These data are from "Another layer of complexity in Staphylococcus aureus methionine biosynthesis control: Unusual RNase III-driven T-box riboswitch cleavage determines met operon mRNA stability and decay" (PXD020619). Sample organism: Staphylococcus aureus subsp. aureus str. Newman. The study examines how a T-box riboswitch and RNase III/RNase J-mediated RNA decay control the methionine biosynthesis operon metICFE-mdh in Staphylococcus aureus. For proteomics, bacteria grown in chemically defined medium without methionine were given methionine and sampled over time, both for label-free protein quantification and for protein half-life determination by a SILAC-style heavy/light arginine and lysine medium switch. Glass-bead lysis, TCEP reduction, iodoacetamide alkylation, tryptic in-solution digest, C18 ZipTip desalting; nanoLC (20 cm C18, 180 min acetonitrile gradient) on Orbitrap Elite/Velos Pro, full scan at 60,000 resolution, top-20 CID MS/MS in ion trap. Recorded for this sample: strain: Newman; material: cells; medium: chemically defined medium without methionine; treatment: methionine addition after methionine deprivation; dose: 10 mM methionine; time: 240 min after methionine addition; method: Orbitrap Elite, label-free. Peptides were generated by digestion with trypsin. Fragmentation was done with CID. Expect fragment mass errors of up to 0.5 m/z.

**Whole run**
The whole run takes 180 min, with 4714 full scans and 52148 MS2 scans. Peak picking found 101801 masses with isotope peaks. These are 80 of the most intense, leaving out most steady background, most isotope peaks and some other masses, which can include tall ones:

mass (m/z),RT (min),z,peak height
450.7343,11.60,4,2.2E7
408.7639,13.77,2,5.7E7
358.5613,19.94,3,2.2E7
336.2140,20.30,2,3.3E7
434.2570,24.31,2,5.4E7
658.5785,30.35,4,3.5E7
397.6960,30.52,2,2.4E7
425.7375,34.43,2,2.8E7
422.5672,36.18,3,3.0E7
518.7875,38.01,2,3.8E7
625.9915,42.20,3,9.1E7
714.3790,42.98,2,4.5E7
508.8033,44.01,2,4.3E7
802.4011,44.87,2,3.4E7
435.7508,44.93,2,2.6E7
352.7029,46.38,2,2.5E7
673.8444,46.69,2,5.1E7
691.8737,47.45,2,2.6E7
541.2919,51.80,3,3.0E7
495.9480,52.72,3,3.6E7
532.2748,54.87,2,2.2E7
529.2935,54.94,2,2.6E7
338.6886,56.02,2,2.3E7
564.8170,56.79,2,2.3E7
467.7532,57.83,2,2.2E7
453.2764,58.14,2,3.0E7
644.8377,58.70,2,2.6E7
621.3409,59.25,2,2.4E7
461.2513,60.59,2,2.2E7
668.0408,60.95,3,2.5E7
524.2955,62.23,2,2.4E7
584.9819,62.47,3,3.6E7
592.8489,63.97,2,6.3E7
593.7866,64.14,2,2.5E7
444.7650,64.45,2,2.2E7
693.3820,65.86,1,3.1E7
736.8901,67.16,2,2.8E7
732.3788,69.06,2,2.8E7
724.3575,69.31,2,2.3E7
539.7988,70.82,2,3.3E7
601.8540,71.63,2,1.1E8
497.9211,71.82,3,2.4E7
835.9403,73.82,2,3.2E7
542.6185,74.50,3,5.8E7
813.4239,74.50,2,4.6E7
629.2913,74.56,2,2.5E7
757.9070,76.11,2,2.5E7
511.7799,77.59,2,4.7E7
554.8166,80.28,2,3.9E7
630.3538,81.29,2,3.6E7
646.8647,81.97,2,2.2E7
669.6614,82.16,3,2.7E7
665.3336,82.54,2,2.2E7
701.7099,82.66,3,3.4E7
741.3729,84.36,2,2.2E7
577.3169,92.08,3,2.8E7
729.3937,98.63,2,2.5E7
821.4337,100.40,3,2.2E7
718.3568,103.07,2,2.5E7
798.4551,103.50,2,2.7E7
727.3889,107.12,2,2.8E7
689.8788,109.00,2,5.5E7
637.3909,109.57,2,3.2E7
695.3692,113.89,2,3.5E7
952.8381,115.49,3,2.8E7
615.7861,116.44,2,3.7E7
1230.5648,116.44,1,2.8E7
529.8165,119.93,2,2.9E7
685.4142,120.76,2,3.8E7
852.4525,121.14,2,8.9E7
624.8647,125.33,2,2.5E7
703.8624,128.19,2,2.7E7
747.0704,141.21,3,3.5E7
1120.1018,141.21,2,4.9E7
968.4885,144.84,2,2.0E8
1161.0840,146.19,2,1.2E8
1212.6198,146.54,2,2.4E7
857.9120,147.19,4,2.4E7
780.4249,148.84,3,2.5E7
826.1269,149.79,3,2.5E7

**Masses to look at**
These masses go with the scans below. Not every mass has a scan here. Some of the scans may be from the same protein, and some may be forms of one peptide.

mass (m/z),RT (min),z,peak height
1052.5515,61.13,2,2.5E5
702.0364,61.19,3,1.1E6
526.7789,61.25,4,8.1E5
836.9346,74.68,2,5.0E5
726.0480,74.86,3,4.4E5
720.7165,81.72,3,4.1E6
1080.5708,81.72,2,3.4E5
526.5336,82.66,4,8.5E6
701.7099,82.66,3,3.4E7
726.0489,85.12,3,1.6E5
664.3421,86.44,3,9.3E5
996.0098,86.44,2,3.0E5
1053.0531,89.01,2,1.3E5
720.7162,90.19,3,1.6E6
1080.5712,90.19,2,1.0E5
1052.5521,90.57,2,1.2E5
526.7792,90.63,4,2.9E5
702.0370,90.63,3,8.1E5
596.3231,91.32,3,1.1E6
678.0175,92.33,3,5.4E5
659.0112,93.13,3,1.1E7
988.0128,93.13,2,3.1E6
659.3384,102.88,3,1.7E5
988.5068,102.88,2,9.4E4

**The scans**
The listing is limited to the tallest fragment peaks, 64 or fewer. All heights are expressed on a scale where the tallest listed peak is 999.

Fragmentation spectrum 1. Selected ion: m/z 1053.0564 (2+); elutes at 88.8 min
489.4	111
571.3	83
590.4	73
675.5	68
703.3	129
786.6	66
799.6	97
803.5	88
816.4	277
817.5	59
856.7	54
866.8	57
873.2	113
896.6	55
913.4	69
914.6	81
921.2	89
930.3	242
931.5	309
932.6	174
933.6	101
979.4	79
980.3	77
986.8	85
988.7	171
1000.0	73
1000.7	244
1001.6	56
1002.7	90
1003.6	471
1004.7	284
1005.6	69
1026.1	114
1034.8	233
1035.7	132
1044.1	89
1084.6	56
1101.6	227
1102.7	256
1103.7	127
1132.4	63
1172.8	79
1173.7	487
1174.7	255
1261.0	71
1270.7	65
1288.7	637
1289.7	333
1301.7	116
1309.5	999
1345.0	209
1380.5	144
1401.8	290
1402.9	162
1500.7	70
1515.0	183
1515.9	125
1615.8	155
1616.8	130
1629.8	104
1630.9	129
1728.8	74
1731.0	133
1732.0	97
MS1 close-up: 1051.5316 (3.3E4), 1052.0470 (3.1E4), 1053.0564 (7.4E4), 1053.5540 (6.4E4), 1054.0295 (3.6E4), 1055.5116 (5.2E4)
Interpreted peaks: 489.4 [y4], 675.5 [y6 +AD], 803.5 [y7 +Q], 1003.6 [y9 +AE], 1173.7 [y11 +AV], 786.6 [y7-NH3], 1270.7 [y12-NH3], 914.6 [y8-H2O or b8-H2O], 932.6 [y8 or b8], 1102.7 [y10 or b10], 1044.1 [precursor-H2O++], 1004.7 [y9 isotope], 1174.7 [y11 isotope]
Peptide call: M[Oxidation]NKTDLVNAVAEQADLTKK [fairly high, 90%]
From: a variant or close relative of DNA-binding protein HU (hup, Q99U17)

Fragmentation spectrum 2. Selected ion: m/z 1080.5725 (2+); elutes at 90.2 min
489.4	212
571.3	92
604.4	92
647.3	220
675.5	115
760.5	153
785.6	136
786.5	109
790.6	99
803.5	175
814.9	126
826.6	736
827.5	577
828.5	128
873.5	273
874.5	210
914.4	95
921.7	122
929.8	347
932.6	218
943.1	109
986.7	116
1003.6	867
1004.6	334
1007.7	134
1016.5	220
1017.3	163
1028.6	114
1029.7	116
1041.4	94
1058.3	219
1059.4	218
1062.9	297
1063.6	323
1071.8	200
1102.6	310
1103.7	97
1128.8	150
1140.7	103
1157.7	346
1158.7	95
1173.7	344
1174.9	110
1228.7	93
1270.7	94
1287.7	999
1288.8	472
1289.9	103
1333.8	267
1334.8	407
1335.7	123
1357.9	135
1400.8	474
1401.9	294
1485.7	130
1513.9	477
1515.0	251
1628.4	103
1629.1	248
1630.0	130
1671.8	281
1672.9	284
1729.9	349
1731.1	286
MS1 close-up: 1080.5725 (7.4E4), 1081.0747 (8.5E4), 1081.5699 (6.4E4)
Interpreted peaks: 489.4 [y4], 604.4 [y5 +D], 675.5 [y6 +A], 803.5 [y7 +Q], 932.6 [y8 +E], 1003.6 [y9 +A], 1102.6 [y10 +V], 1173.7 [y11 +A], 1287.7 [y12 +N], 1400.8 [y13 +I], 1513.9 [y14 +L], 1629.1 [y15 +D], 1729.9 [y16 +T], 929.8 [y17++ +K], 986.7 [y18++ +N], 647.3 [b5], 760.5 [b6 +L], 873.5 [b7 +I], 1157.7 [b10 +NAV], 1228.7 [b11 +A], 1357.9 [b12 +E], 1485.7 [b13 +Q], 1671.8 [b15 +AD], 1007.7 [b18++ +LTK], 785.6 [y7-H2O], 1270.7 [y12-NH3], 1140.7 [b10-NH3], 1071.8 [precursor-H2O++], 1004.6 [y9 isotope], 1103.7 [y10 isotope], 1158.7 [b10 isotope], 1288.8 [y12 isotope], 1401.9 [y13 isotope], 1515.0 [y14 isotope], 1630.0 [y15 isotope], 1672.9 [b15 isotope], 1731.1 [y16 isotope]
Peptide call: [Carbamidomethyl]-MNKTDLINAVAEQADLTKK [medium, 65%]
From: DNA-binding protein HU (hup, Q99U17), if the peptide is right

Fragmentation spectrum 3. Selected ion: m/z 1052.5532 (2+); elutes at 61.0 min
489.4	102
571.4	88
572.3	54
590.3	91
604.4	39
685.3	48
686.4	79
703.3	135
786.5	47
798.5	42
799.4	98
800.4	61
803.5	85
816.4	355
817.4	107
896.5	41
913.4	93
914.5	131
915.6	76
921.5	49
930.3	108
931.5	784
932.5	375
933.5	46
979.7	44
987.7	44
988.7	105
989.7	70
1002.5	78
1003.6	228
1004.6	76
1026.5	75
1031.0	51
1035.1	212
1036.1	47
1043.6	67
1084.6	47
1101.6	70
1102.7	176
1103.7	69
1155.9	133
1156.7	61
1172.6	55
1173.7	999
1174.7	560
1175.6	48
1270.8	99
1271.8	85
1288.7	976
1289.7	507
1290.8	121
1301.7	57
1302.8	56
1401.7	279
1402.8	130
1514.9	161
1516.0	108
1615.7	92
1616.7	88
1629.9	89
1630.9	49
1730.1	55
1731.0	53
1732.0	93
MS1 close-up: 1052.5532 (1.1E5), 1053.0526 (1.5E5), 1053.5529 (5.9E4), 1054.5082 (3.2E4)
Interpreted peaks: 489.4 [y4], 604.4 [y5 +D], 803.5 [y7 +QA], 1003.6 [y9 +AE], 1102.7 [y10 +V], 1173.7 [y11 +A], 1288.7 [y12 +N[Deamidated]], 1401.7 [y13 +I], 1514.9 [y14 +L], 1629.9 [y15 +D], 930.3 [y17++ +KT], 590.3 [b5], 703.3 [b6 +L], 816.4 [b7 +I], 931.5 [b8 +N[Deamidated]], 1002.5 [b9 +A], 1101.6 [b10 +V], 1172.6 [b11 +A], 1301.7 [b12 +E], 1615.7 [b15 +QAD], 786.5 [y7-NH3], 1270.8 [y12-H2O], 685.3 [b6-H2O], 686.4 [b6-NH3], 798.5 [b7-H2O], 799.4 [b7-NH3], 913.4 [b8-H2O], 914.5 [b8-NH3 or y8-H2O], 1043.6 [precursor-H2O++], 800.4 [b7-NH3 isotope], 817.4 [b7 isotope], 1004.6 [y9 isotope], 1103.7 [y10 isotope], 1174.7 [y11 isotope], 1271.8 [y12-H2O isotope], 1289.7 [y12 isotope], 1302.8 [b12 isotope], 1402.8 [y13 isotope], 1516.0 [y14 isotope], 1616.7 [b15 isotope], 1630.9 [y15 isotope]
Peptide call: MNKTDLIN[Deamidated]AVAEQADLTKK [high, 99%]
From: DNA-binding protein HU (hup, Q99U17)

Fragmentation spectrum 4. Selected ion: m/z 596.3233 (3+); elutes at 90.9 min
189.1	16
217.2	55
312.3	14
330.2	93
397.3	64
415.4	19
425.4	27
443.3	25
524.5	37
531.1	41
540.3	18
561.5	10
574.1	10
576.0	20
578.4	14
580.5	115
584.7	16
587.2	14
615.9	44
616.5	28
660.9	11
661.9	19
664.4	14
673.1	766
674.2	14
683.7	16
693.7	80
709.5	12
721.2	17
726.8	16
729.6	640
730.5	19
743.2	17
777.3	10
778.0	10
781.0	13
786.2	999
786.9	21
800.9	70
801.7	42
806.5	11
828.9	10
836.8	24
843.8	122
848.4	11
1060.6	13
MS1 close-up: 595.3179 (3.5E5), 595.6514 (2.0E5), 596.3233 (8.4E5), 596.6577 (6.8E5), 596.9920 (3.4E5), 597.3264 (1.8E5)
Interpreted peaks: 531.1 [y9++], 580.5 [y10++ +V], 615.9 [y11++ +A], 673.1 [y12++ +N], 729.6 [y13++ +I], 786.2 [y14++ +L], 524.5 [y14+++], 843.8 [y15++ +D], 217.2 [b2 +TD], 330.2 [b3 +L], 443.3 [b4 +I], 425.4 [b4-H2O]
Peptide call: TDLINAVAEQADLTK[Carbamidomethyl]K [very low, 20%]; alternatively TDLINAVAE[Carbamidomethyl]QADLTKK [very low, 10%]; alternatively TDLINAVAEQAD[Carbamidomethyl]LTKK [very low, 5%]
From: DNA-binding protein HU (hup, Q99U17), if the peptide is right

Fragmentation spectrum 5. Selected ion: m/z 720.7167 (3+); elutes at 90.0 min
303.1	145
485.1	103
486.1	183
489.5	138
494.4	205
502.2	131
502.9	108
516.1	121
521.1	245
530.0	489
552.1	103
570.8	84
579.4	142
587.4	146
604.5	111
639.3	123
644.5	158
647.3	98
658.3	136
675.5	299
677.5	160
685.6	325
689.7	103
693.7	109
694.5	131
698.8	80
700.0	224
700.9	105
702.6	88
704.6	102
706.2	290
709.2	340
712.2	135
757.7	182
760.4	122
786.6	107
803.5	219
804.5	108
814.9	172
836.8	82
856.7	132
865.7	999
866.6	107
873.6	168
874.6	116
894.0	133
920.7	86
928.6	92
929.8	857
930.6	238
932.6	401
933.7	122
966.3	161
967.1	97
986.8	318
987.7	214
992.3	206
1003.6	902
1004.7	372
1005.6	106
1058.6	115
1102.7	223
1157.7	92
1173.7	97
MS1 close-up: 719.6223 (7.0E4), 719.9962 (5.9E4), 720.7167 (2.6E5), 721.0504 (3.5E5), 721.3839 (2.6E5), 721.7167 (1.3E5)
Against scan 3, the neutral mass is about 56.04 Da heavier. Recurring here: scan 3's y4, y5, y7, y9, y10, y11 and y17++. Shifted by that mass: that scan's b9 to 1058.6, b10 to 1157.7.
Interpreted peaks: 489.5 [y4], 604.5 [y5 +D], 675.5 [y6 +A], 803.5 [y7 +Q], 932.6 [y8 +E], 1003.6 [y9 +A], 502.2 [y9++], 1102.7 [y10 +V], 552.1 [y10++], 1173.7 [y11 +A], 644.5 [y12++ +N], 757.7 [y14++ +LI], 865.7 [y16++ +TD], 929.8 [y17++ +K], 986.8 [y18++ +N], 303.1 [b2 +[Carbamidomethyl]-MN], 647.3 [b5 +KTD], 760.4 [b6 +L], 873.6 [b7 +I], 494.4 [b8++ +N], 1058.6 [b9 +A], 530.0 [b9++], 1157.7 [b10 +V], 579.4 [b10++], 836.8 [b15++], 587.4 [y11++ or y5-NH3], 804.5 [y7 isotope], 874.6 [b7 isotope], 933.7 [y8 isotope], 1004.7 [y9 isotope]
Peptide call: [Carbamidomethyl]-MNKTDLINAVAEQADLTKK [low, 50%]; alternatively M[Carbamidomethyl]NKTDLINAVAEQADLTKK [very low, 20%]
From: DNA-binding protein HU (hup, Q99U17), if the peptide is right

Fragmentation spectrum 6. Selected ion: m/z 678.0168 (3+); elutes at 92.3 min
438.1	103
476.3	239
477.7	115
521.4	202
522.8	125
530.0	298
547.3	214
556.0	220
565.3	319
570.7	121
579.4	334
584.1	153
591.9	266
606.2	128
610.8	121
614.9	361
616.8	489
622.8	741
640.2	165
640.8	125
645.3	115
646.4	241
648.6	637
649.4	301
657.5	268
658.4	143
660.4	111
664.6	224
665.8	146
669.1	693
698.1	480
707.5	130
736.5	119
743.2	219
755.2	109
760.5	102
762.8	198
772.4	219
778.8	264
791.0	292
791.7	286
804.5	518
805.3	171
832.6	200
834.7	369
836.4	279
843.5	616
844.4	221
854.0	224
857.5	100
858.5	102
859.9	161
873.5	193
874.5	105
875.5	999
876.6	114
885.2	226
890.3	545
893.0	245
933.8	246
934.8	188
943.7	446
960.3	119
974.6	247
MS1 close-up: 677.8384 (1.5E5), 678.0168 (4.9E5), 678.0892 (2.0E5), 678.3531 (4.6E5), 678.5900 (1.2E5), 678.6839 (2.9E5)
Interpreted peaks: 476.3 [y4], 547.3 [y5 +A], 804.5 [y7 +EQ], 875.5 [y8 +A], 974.6 [y9 +V], 760.5 [b6], 873.5 [b7 +I], 530.0 [b9++ +NA], 579.4 [b10++ +V], 614.9 [b11++ +A], 778.8 [b14++ +EQA], 836.4 [b15++ +D], 893.0 [b16++ +L], 943.7 [b17++ +T], 805.3 [y7 isotope], 874.5 [b7 isotope], 876.6 [y8 isotope]
Peptide call: [Carbamidomethyl]-MNKTDLINAVAEQADLTK [low, 40%]; alternatively MNK[Carbamidomethyl]TDLINAVAEQADLTK [very low, 15%]; alternatively M[Carbamidomethyl]NKTDLINAVAEQADLTK [very low, 10%]; alternatively MNKTD[Carbamidomethyl]LINAVAEQADLTK [very low, 5%]
From: DNA-binding protein HU (hup, Q99U17), if the peptide is right

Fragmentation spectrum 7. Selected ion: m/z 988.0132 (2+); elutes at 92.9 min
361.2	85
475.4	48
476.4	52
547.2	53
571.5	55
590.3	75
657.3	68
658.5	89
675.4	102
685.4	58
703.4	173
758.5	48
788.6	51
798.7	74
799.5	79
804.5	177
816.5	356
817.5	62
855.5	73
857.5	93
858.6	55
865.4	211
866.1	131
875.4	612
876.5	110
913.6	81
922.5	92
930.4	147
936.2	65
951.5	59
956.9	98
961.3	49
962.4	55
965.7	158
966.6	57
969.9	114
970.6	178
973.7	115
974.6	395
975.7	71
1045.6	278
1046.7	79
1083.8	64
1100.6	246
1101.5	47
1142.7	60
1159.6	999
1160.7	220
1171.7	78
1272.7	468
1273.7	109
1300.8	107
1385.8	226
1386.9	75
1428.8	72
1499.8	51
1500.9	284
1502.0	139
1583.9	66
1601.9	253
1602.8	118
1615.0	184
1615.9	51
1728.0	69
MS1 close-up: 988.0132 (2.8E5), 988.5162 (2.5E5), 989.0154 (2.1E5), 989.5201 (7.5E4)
Compared with scan 3, this peptide measures about 129.08 Da lighter. The peaks in common include that scan's b5, b6 and b7. Moved by the same mass, divided by the ion's charge: scan 3's y12 to 1159.6 (y11 here), y13 to 1272.7 (y12 here), y14 to 1385.8 (y13 here), y15 to 1500.9 (y14 here), y17++ to 865.4 (y16++ here).
Interpreted peaks: 361.2 [y3 +LTK], 476.4 [y4 +D], 675.4 [y6 +QA], 804.5 [y7 +E], 875.4 [y8 +A], 974.6 [y9 +V], 1045.6 [y10 +A], 1159.6 [y11 +N], 1272.7 [y12 +I], 1385.8 [y13 +L], 1500.9 [y14 +D], 1601.9 [y15 +T], 865.4 [y16++ +K], 922.5 [y17++ +N], 475.4 [b4], 590.3 [b5 +D], 703.4 [b6 +L], 816.5 [b7 +I], 930.4 [b8 +N], 1100.6 [b10 +AV], 1171.7 [b11 +A], 1300.8 [b12 +E], 1428.8 [b13 +Q], 1499.8 [b14 +A], 1728.0 [b16 +DL], 657.3 [y6-H2O], 658.5 [y6-NH3], 857.5 [y8-H2O], 1142.7 [y11-NH3], 571.5 [y11-H2O++], 1583.9 [y15-H2O], 685.4 [b6-H2O], 799.5 [b7-NH3], 788.6 [a7], 913.6 [b8-NH3 or y17-H2O++], 817.5 [b7 isotope], 858.6 [y8-H2O isotope], 876.5 [y8 isotope], 975.7 [y9 isotope], 1046.7 [y10 isotope], 1101.5 [b10 isotope], 1160.7 [y11 isotope], 1273.7 [y12 isotope], 1386.9 [y13 isotope], 1502.0 [y14 isotope], 1602.8 [y15 isotope]
Peptide call: MNKTDLINAVAEQADLTK [high, 99%]
From: DNA-binding protein HU (hup, Q99U17)

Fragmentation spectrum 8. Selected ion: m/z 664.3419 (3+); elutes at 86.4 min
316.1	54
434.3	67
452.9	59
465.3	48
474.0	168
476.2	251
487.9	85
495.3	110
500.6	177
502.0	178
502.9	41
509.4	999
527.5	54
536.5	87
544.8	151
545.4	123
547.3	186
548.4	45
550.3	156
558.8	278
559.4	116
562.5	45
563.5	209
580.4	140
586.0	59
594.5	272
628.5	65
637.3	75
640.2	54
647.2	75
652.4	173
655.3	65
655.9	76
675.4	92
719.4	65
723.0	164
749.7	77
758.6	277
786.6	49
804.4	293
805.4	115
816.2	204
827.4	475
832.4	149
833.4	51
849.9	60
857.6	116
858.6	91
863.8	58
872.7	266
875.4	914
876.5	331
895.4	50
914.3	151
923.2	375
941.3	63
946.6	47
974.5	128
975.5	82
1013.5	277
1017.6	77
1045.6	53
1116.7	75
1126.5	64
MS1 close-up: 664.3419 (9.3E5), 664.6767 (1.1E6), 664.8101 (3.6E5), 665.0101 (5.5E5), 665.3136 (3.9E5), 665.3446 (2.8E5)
Compared with scan 7, the neutral mass is about 15.99 Da heavier. Recurring here: that scan's y4, y6, y7, y8, y9 and y10. Shifted by that mass: scan 7's b6 to 719.4, b7 to 832.4, b10 to 1116.7.
Interpreted peaks: 476.2 [y4], 547.3 [y5 +A], 675.4 [y6 +Q], 804.4 [y7 +E], 875.4 [y8 +A], 974.5 [y9 +V], 487.9 [y9++], 1045.6 [y10 +A], 580.4 [y11++ +N], 719.4 [b6], 832.4 [b7 +I], 1017.6 [b9 +NA], 509.4 [b9++], 1116.7 [b10 +V], 558.8 [b10++], 594.5 [b11++ +A], 723.0 [b13++ +EQ], 758.6 [b14++ +A], 816.2 [b15++ +D], 872.7 [b16++ +L], 923.2 [b17++ +T], 548.4 [y5 isotope], 805.4 [y7 isotope], 833.4 [b7 isotope], 876.5 [y8 isotope], 975.5 [y9 isotope]
Peptide call: M[Oxidation]NKTDLINAVAEQADLTK [high, 99%]
From: DNA-binding protein HU (hup, Q99U17)

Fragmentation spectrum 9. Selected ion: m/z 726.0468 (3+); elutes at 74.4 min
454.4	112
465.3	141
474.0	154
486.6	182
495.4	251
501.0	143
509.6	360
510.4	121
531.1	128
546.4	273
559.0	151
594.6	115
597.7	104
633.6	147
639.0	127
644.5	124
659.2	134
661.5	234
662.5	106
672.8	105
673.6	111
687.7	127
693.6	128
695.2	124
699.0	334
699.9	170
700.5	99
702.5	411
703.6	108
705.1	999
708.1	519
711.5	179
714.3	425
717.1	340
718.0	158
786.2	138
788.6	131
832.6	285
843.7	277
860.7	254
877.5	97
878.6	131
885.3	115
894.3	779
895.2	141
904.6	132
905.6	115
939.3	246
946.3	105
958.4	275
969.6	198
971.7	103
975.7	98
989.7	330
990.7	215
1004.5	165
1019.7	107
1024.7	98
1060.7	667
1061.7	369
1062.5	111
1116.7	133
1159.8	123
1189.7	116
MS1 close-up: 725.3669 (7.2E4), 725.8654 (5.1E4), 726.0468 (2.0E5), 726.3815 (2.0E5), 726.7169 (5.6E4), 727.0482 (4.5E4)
Compared with scan 8, the neutral mass is about 185.11 Da heavier. Recurring here: that scan's b7, b9++, b10, b10++ and b11++. Moved by the same mass: that scan's y4 to 661.5 (y5 here), y6 to 860.7 (y7 here), y7 to 989.7 (y8 here), y8 to 1060.7 (y9 here), y9 to 1159.8 (y10 here).
Interpreted peaks: 546.4 [y4], 661.5 [y5 +D], 860.7 [y7 +QA], 989.7 [y8 +E], 495.4 [y8++], 1060.7 [y9 +A], 531.1 [y9++], 1159.8 [y10 +V], 786.2 [y14++], 843.7 [y15++ +D], 894.3 [y16++ +T], 958.4 [y17++ +K], 832.6 [b7], 474.0 [b8++ +N], 509.6 [b9++ +A], 1116.7 [b10 +V], 559.0 [b10++], 594.6 [b11++ +A], 659.2 [b12++ +E], 644.5 [y5-NH3], 971.7 [y8-H2O], 662.5 [y5 isotope], 990.7 [y8 isotope], 1061.7 [y9 isotope]
Peptide call: M[Oxidation]NKTDLINAVAEQADLTK[Carbamidomethyl]K [low, 60%]; alternatively M[Oxidation]NKTDLINAVAEQADLTKK[Carbamidomethyl] [very low, 5%]
From: DNA-binding protein HU (hup, Q99U17), if the peptide is right

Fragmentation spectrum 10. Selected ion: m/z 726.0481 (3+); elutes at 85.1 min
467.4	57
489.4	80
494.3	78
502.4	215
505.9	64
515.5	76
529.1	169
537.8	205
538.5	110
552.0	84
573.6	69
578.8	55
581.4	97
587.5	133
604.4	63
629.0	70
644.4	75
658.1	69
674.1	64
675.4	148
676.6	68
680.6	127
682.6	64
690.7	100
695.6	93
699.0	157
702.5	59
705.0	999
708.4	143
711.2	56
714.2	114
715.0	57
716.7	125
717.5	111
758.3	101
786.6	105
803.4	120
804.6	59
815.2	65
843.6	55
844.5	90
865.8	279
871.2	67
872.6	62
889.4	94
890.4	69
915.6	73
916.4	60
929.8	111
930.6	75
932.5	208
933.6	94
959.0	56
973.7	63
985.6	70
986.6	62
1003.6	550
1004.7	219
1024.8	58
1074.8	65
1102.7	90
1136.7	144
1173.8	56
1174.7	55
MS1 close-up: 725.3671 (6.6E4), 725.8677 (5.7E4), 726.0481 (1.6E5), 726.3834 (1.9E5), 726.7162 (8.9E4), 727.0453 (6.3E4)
Relative to scan 3, the neutral mass is about 72.03 Da heavier. Recurring here: that scan's y4, y5, y7, y10 and y17++.
Interpreted peaks: 489.4 [y4], 604.4 [y5 +D], 675.4 [y6 +A], 803.4 [y7 +Q], 932.5 [y8 +E], 1102.7 [y10 +VA], 552.0 [y10++], 644.4 [y12++ +NA], 815.2 [y15++ +DLI], 865.8 [y16++ +T], 929.8 [y17++ +K], 889.4 [b7], 537.8 [b9++ +NA], 844.5 [b15++], 758.3 [b6-H2O], 502.4 [y9++ or b8++], 587.5 [b10++ or y11++], 1003.6 [y9 or b8], 676.6 [y6 isotope], 804.6 [y7 isotope], 890.4 [b7 isotope], 933.6 [y8 isotope]
Peptide call: [Carbamidomethyl]-M[Oxidation]NKTDLINAVAEQADLTKK [medium, 70%]
From: DNA-binding protein HU (hup, Q99U17), if the peptide is right

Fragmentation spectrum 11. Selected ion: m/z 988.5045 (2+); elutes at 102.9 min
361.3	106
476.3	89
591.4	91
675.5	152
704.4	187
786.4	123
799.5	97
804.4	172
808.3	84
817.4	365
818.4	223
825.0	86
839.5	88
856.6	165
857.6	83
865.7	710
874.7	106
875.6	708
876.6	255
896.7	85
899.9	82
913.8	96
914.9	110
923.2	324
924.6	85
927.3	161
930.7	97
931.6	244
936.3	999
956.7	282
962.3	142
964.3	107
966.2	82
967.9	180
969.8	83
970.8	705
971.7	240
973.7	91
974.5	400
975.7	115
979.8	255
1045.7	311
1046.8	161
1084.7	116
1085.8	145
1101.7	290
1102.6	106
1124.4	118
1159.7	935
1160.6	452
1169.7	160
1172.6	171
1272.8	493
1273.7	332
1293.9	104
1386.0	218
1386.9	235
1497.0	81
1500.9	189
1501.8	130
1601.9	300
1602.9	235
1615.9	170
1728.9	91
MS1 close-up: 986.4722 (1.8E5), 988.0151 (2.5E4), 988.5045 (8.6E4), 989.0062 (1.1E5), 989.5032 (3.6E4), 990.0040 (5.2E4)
Compared with scan 7, this peptide measures about 0.98 Da heavier. Recurring here: scan 7's y8, y9, y10, y11, y12, y13, y15 and y16++.
Interpreted peaks: 361.3 [y3 +LTK], 675.5 [y6 +QAD], 804.4 [y7 +E], 875.6 [y8 +A], 974.5 [y9 +V], 1045.7 [y10 +A], 1159.7 [y11 +N], 1272.8 [y12 +I], 1386.0 [y13 +L], 1601.9 [y15 +TD], 865.7 [y16++ +K], 923.2 [y17++ +N[Deamidated]], 591.4 [b5], 704.4 [b6 +L], 817.4 [b7 +I], 931.6 [b8 +N], 1101.7 [b10 +AV], 1172.6 [b11 +A], 1615.9 [b15], 1728.9 [b16 +L], 956.7 [y9-H2O], 799.5 [b7-H2O], 1084.7 [b10-NH3], 476.3 [b4 or y4], 1500.9 [y14 or b14], 979.8 [precursor-H2O++], 818.4 [b7 isotope], 876.6 [y8 isotope], 975.7 [y9 isotope], 1046.8 [y10 isotope], 1102.6 [b10 isotope], 1160.6 [y11 isotope], 1273.7 [y12 isotope], 1386.9 [y13 isotope], 1602.9 [y15 isotope]
Peptide call: MN[Deamidated]KTDLINAVAEQADLTK [fairly high, 90%]
From: DNA-binding protein HU (hup, Q99U17)

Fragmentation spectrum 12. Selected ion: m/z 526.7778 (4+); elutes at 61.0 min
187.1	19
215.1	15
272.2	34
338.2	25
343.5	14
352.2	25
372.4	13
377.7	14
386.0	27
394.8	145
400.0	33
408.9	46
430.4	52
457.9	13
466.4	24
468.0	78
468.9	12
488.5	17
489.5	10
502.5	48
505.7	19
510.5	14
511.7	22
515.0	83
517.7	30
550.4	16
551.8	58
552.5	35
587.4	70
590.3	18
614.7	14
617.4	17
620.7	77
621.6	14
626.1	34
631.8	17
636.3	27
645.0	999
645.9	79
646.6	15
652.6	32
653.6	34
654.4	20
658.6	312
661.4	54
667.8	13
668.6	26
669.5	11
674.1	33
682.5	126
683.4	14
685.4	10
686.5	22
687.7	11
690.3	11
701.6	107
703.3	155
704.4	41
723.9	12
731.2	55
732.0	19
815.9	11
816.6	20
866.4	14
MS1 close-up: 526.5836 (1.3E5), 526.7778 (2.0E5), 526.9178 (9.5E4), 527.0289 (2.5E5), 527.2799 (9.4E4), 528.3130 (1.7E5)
Interpreted peaks: 338.2 [y6++], 645.0 [y12++], 701.6 [y13++ +I], 658.6 [y18+++], 703.3 [b6], 352.2 [b6++], 408.9 [b7++ +I], 704.4 [b6 isotope]
Peptide call: MNKTDLIN[Deamidated]AVAEQADLTKK [fairly high, 90%]; alternatively MNKTDLINAVAEQ[Deamidated]ADLTKK [very low, 5%]
From: DNA-binding protein HU (hup, Q99U17)

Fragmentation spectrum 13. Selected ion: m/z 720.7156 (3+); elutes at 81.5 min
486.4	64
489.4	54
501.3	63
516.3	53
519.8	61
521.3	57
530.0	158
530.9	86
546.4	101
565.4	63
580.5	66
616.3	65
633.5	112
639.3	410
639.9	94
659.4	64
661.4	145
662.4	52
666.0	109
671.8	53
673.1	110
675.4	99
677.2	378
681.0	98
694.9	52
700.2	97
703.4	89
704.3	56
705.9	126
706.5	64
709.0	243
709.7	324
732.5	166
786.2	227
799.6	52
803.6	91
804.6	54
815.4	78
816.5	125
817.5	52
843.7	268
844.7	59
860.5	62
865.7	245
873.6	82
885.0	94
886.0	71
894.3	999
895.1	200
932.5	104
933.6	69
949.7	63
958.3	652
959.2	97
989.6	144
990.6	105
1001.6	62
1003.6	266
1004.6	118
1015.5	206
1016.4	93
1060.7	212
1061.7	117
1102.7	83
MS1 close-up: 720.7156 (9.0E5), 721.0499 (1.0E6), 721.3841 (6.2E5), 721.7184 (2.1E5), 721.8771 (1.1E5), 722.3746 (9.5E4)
Interpreted peaks: 546.4 [y4], 661.4 [y5 +D], 732.5 [y6 +A], 860.5 [y7 +Q], 989.6 [y8 +E], 1060.7 [y9 +A], 580.5 [y10++ +V], 673.1 [y12++ +NA], 786.2 [y14++ +LI], 843.7 [y15++ +D], 894.3 [y16++ +T], 958.3 [y17++ +K], 639.3 [y17+++], 677.2 [y18+++ +N], 703.4 [b6], 816.5 [b7 +I], 1001.6 [b9 +NA], 501.3 [b9++], 675.4 [a6], 662.4 [y5 isotope], 817.5 [b7 isotope], 990.6 [y8 isotope], 1061.7 [y9 isotope]
Peptide call: MNKTDLINAVAEQADLTK[Carbamidomethyl]K [low, 45%]; alternatively MNKTDLINAVAEQAD[Carbamidomethyl]LTKK [very low, 20%]
From: DNA-binding protein HU (hup, Q99U17), if the peptide is right

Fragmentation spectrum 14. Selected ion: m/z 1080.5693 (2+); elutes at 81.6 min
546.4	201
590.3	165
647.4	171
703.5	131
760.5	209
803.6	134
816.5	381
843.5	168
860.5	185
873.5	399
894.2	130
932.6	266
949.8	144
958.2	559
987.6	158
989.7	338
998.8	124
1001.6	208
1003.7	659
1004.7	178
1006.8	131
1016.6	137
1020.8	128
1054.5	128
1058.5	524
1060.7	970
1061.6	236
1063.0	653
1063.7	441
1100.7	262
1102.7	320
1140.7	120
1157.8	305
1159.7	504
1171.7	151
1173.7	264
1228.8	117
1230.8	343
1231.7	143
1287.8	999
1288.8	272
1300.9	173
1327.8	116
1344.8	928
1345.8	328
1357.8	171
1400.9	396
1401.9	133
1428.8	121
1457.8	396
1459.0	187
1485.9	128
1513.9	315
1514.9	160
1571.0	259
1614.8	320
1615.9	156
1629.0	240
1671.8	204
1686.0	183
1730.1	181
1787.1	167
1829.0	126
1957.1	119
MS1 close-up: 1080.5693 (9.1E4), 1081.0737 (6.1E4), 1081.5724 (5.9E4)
Interpreted peaks: 546.4 [y4], 860.5 [y7 +QAD], 989.7 [y8 +E], 1060.7 [y9 +A], 1159.7 [y10 +V], 1230.8 [y11 +A], 1344.8 [y12 +N], 1457.8 [y13 +I], 1571.0 [y14 +L], 1686.0 [y15 +D], 1787.1 [y16 +T], 894.2 [y16++], 958.2 [y17++ +K], 590.3 [b5], 703.5 [b6 +L], 816.5 [b7 +I], 1001.6 [b9 +NA], 1100.7 [b10 +V], 1171.7 [b11 +A], 1300.9 [b12 +E], 1428.8 [b13 +Q], 1614.8 [b15 +AD], 1829.0 [b17 +LT], 1327.8 [y12-NH3], 843.5 [y7-NH3 or y15++], 1061.6 [y9 isotope], 1231.7 [y11 isotope], 1345.8 [y12 isotope], 1615.9 [b15 isotope]
Peptide call: MNKTDLINAVAEQADLTK[Carbamidomethyl]K [low, 45%]; alternatively MNKTDLINAVAEQADLTKK[Carbamidomethyl] [very low, 25%]
From: DNA-binding protein HU (hup, Q99U17), if the peptide is right

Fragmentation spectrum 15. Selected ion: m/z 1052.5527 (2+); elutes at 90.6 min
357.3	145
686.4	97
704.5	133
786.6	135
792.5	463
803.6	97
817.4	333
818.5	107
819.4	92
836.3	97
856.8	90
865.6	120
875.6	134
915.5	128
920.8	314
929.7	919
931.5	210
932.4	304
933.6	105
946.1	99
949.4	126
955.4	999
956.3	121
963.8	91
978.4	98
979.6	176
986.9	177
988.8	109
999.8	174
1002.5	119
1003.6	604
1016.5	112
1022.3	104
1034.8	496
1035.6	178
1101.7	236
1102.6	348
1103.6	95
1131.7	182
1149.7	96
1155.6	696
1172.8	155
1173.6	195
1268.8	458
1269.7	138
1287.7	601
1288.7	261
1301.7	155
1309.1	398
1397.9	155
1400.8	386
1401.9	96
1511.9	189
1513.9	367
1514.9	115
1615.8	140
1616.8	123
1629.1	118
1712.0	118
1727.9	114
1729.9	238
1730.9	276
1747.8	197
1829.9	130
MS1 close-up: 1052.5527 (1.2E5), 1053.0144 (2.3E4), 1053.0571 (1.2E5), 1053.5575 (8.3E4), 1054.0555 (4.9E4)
The same precursor as scan 3, but 30 min later. A modification may sit on another residue here, which would move the fragments between the two sites. The peaks in common include that scan's b9, b10, b11, b12, b15, y9, y10 and y11.
Interpreted peaks: 932.4 [y8], 1003.6 [y9 +A], 1102.6 [y10 +V], 1173.6 [y11 +A], 1287.7 [y12 +N], 1400.8 [y13 +I], 1513.9 [y14 +L], 1729.9 [y16 +TD], 865.6 [y16++], 929.7 [y17++ +K], 704.5 [b6], 817.4 [b7 +I], 931.5 [b8 +N], 1002.5 [b9 +A], 1101.7 [b10 +V], 1172.8 [b11 +A], 1301.7 [b12 +E], 1615.8 [b15 +QAD], 1829.9 [b17 +LT], 979.6 [b18++ +K], 357.3 [b3-H2O], 686.4 [b6-H2O], 1155.6 [b11-NH3], 915.5 [y8-NH3 or b17++], 818.5 [b7 isotope], 933.6 [y8 isotope], 1103.6 [y10 isotope], 1288.7 [y12 isotope], 1401.9 [y13 isotope], 1514.9 [y14 isotope], 1616.8 [b15 isotope], 1730.9 [y16 isotope]
Peptide call: MN[Deamidated]KTDLINAVAEQADLTKK [high, 98%]
From: DNA-binding protein HU (hup, Q99U17)

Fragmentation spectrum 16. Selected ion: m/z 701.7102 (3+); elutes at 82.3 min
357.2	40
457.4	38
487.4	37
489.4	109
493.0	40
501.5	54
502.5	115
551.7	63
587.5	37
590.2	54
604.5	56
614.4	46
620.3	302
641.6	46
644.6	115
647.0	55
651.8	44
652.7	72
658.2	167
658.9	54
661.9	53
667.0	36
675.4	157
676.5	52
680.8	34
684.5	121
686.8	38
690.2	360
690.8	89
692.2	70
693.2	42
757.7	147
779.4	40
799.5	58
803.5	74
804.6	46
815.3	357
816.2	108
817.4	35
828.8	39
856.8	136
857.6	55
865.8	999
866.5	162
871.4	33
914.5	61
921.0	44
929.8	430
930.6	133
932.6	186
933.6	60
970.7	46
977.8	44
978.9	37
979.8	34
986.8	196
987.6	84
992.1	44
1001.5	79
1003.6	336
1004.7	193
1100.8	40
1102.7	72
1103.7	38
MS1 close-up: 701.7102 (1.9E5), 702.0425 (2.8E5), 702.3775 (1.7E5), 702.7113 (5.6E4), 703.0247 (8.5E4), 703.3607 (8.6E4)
Compared with scan 15, the neutral mass is about 0.98 Da lighter. Recurring here: that scan's y8, y9, y10, y16++ and y17++.
Interpreted peaks: 489.4 [y4], 604.5 [y5 +D], 803.5 [y7 +QA], 932.6 [y8 +E], 1003.6 [y9 +A], 502.5 [y9++], 1102.7 [y10 +V], 644.6 [y12++ +NA], 757.7 [y14++ +LI], 815.3 [y15++ +D], 865.8 [y16++ +T], 929.8 [y17++ +K], 620.3 [y17+++], 986.8 [y18++ +N], 658.2 [y18+++], 1001.5 [b9], 501.5 [b9++], 357.2 [b3-NH3], 675.4 [y6 or a6], 804.6 [y7 isotope], 933.6 [y8 isotope], 1004.7 [y9 isotope], 1103.7 [y10 isotope]
Peptide call: MNKTDLINAVAEQADLTKK [high, 99%]
From: DNA-binding protein HU (hup, Q99U17)

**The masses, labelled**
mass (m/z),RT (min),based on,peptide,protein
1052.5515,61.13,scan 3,MNKTDLIN[Deamidated]AVAEQADLTKK,hup
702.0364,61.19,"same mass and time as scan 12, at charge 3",MNKTDLIN[Deamidated]AVAEQADLTKK (site uncertain),hup
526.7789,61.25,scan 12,MNKTDLIN[Deamidated]AVAEQADLTKK (site uncertain),hup
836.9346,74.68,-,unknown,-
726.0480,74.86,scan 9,M[Oxidation]NKTDLINAVAEQADLTK[Carbamidomethyl]K (uncertain),"hup, if the peptide is right"
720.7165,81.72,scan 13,MNKTDLINAVAEQADLTK[Carbamidomethyl]K (only a guess),"hup, if the peptide is right"
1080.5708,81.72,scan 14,MNKTDLINAVAEQADLTK[Carbamidomethyl]K (only a guess),"hup, if the peptide is right"
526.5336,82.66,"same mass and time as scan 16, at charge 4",MNKTDLINAVAEQADLTKK,hup
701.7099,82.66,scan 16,MNKTDLINAVAEQADLTKK,hup
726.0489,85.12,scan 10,[Carbamidomethyl]-M[Oxidation]NKTDLINAVAEQADLTKK (uncertain),"hup, if the peptide is right"
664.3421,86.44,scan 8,M[Oxidation]NKTDLINAVAEQADLTK,hup
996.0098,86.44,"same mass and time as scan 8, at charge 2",M[Oxidation]NKTDLINAVAEQADLTK,hup
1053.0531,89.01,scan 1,M[Oxidation]NKTDLVNAVAEQADLTKK,a variant or close relative of hup
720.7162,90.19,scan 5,[Carbamidomethyl]-MNKTDLINAVAEQADLTKK (uncertain),"hup, if the peptide is right"
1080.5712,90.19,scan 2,[Carbamidomethyl]-MNKTDLINAVAEQADLTKK (uncertain),"hup, if the peptide is right"
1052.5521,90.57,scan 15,MN[Deamidated]KTDLINAVAEQADLTKK,hup
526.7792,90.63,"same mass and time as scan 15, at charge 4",MN[Deamidated]KTDLINAVAEQADLTKK,hup
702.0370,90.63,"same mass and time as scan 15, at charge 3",MN[Deamidated]KTDLINAVAEQADLTKK,hup
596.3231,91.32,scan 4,TDLINAVAEQADLTK[Carbamidomethyl]K (only a guess),"hup, if the peptide is right"
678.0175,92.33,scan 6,[Carbamidomethyl]-MNKTDLINAVAEQADLTK (only a guess),"hup, if the peptide is right"
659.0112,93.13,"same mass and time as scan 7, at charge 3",MNKTDLINAVAEQADLTK,hup
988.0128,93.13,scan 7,MNKTDLINAVAEQADLTK,hup
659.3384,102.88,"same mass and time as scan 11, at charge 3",MN[Deamidated]KTDLINAVAEQADLTK,hup
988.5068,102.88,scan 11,MN[Deamidated]KTDLINAVAEQADLTK,hup

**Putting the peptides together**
- Scans 1, 3, 7, 8, 11, 12, 15 and 16: 3 peptides of DNA-binding protein HU (hup, Q99U17) or of its close relatives. Scans 2, 4, 5, 6, 9, 10, 13 and 14 may belong here too.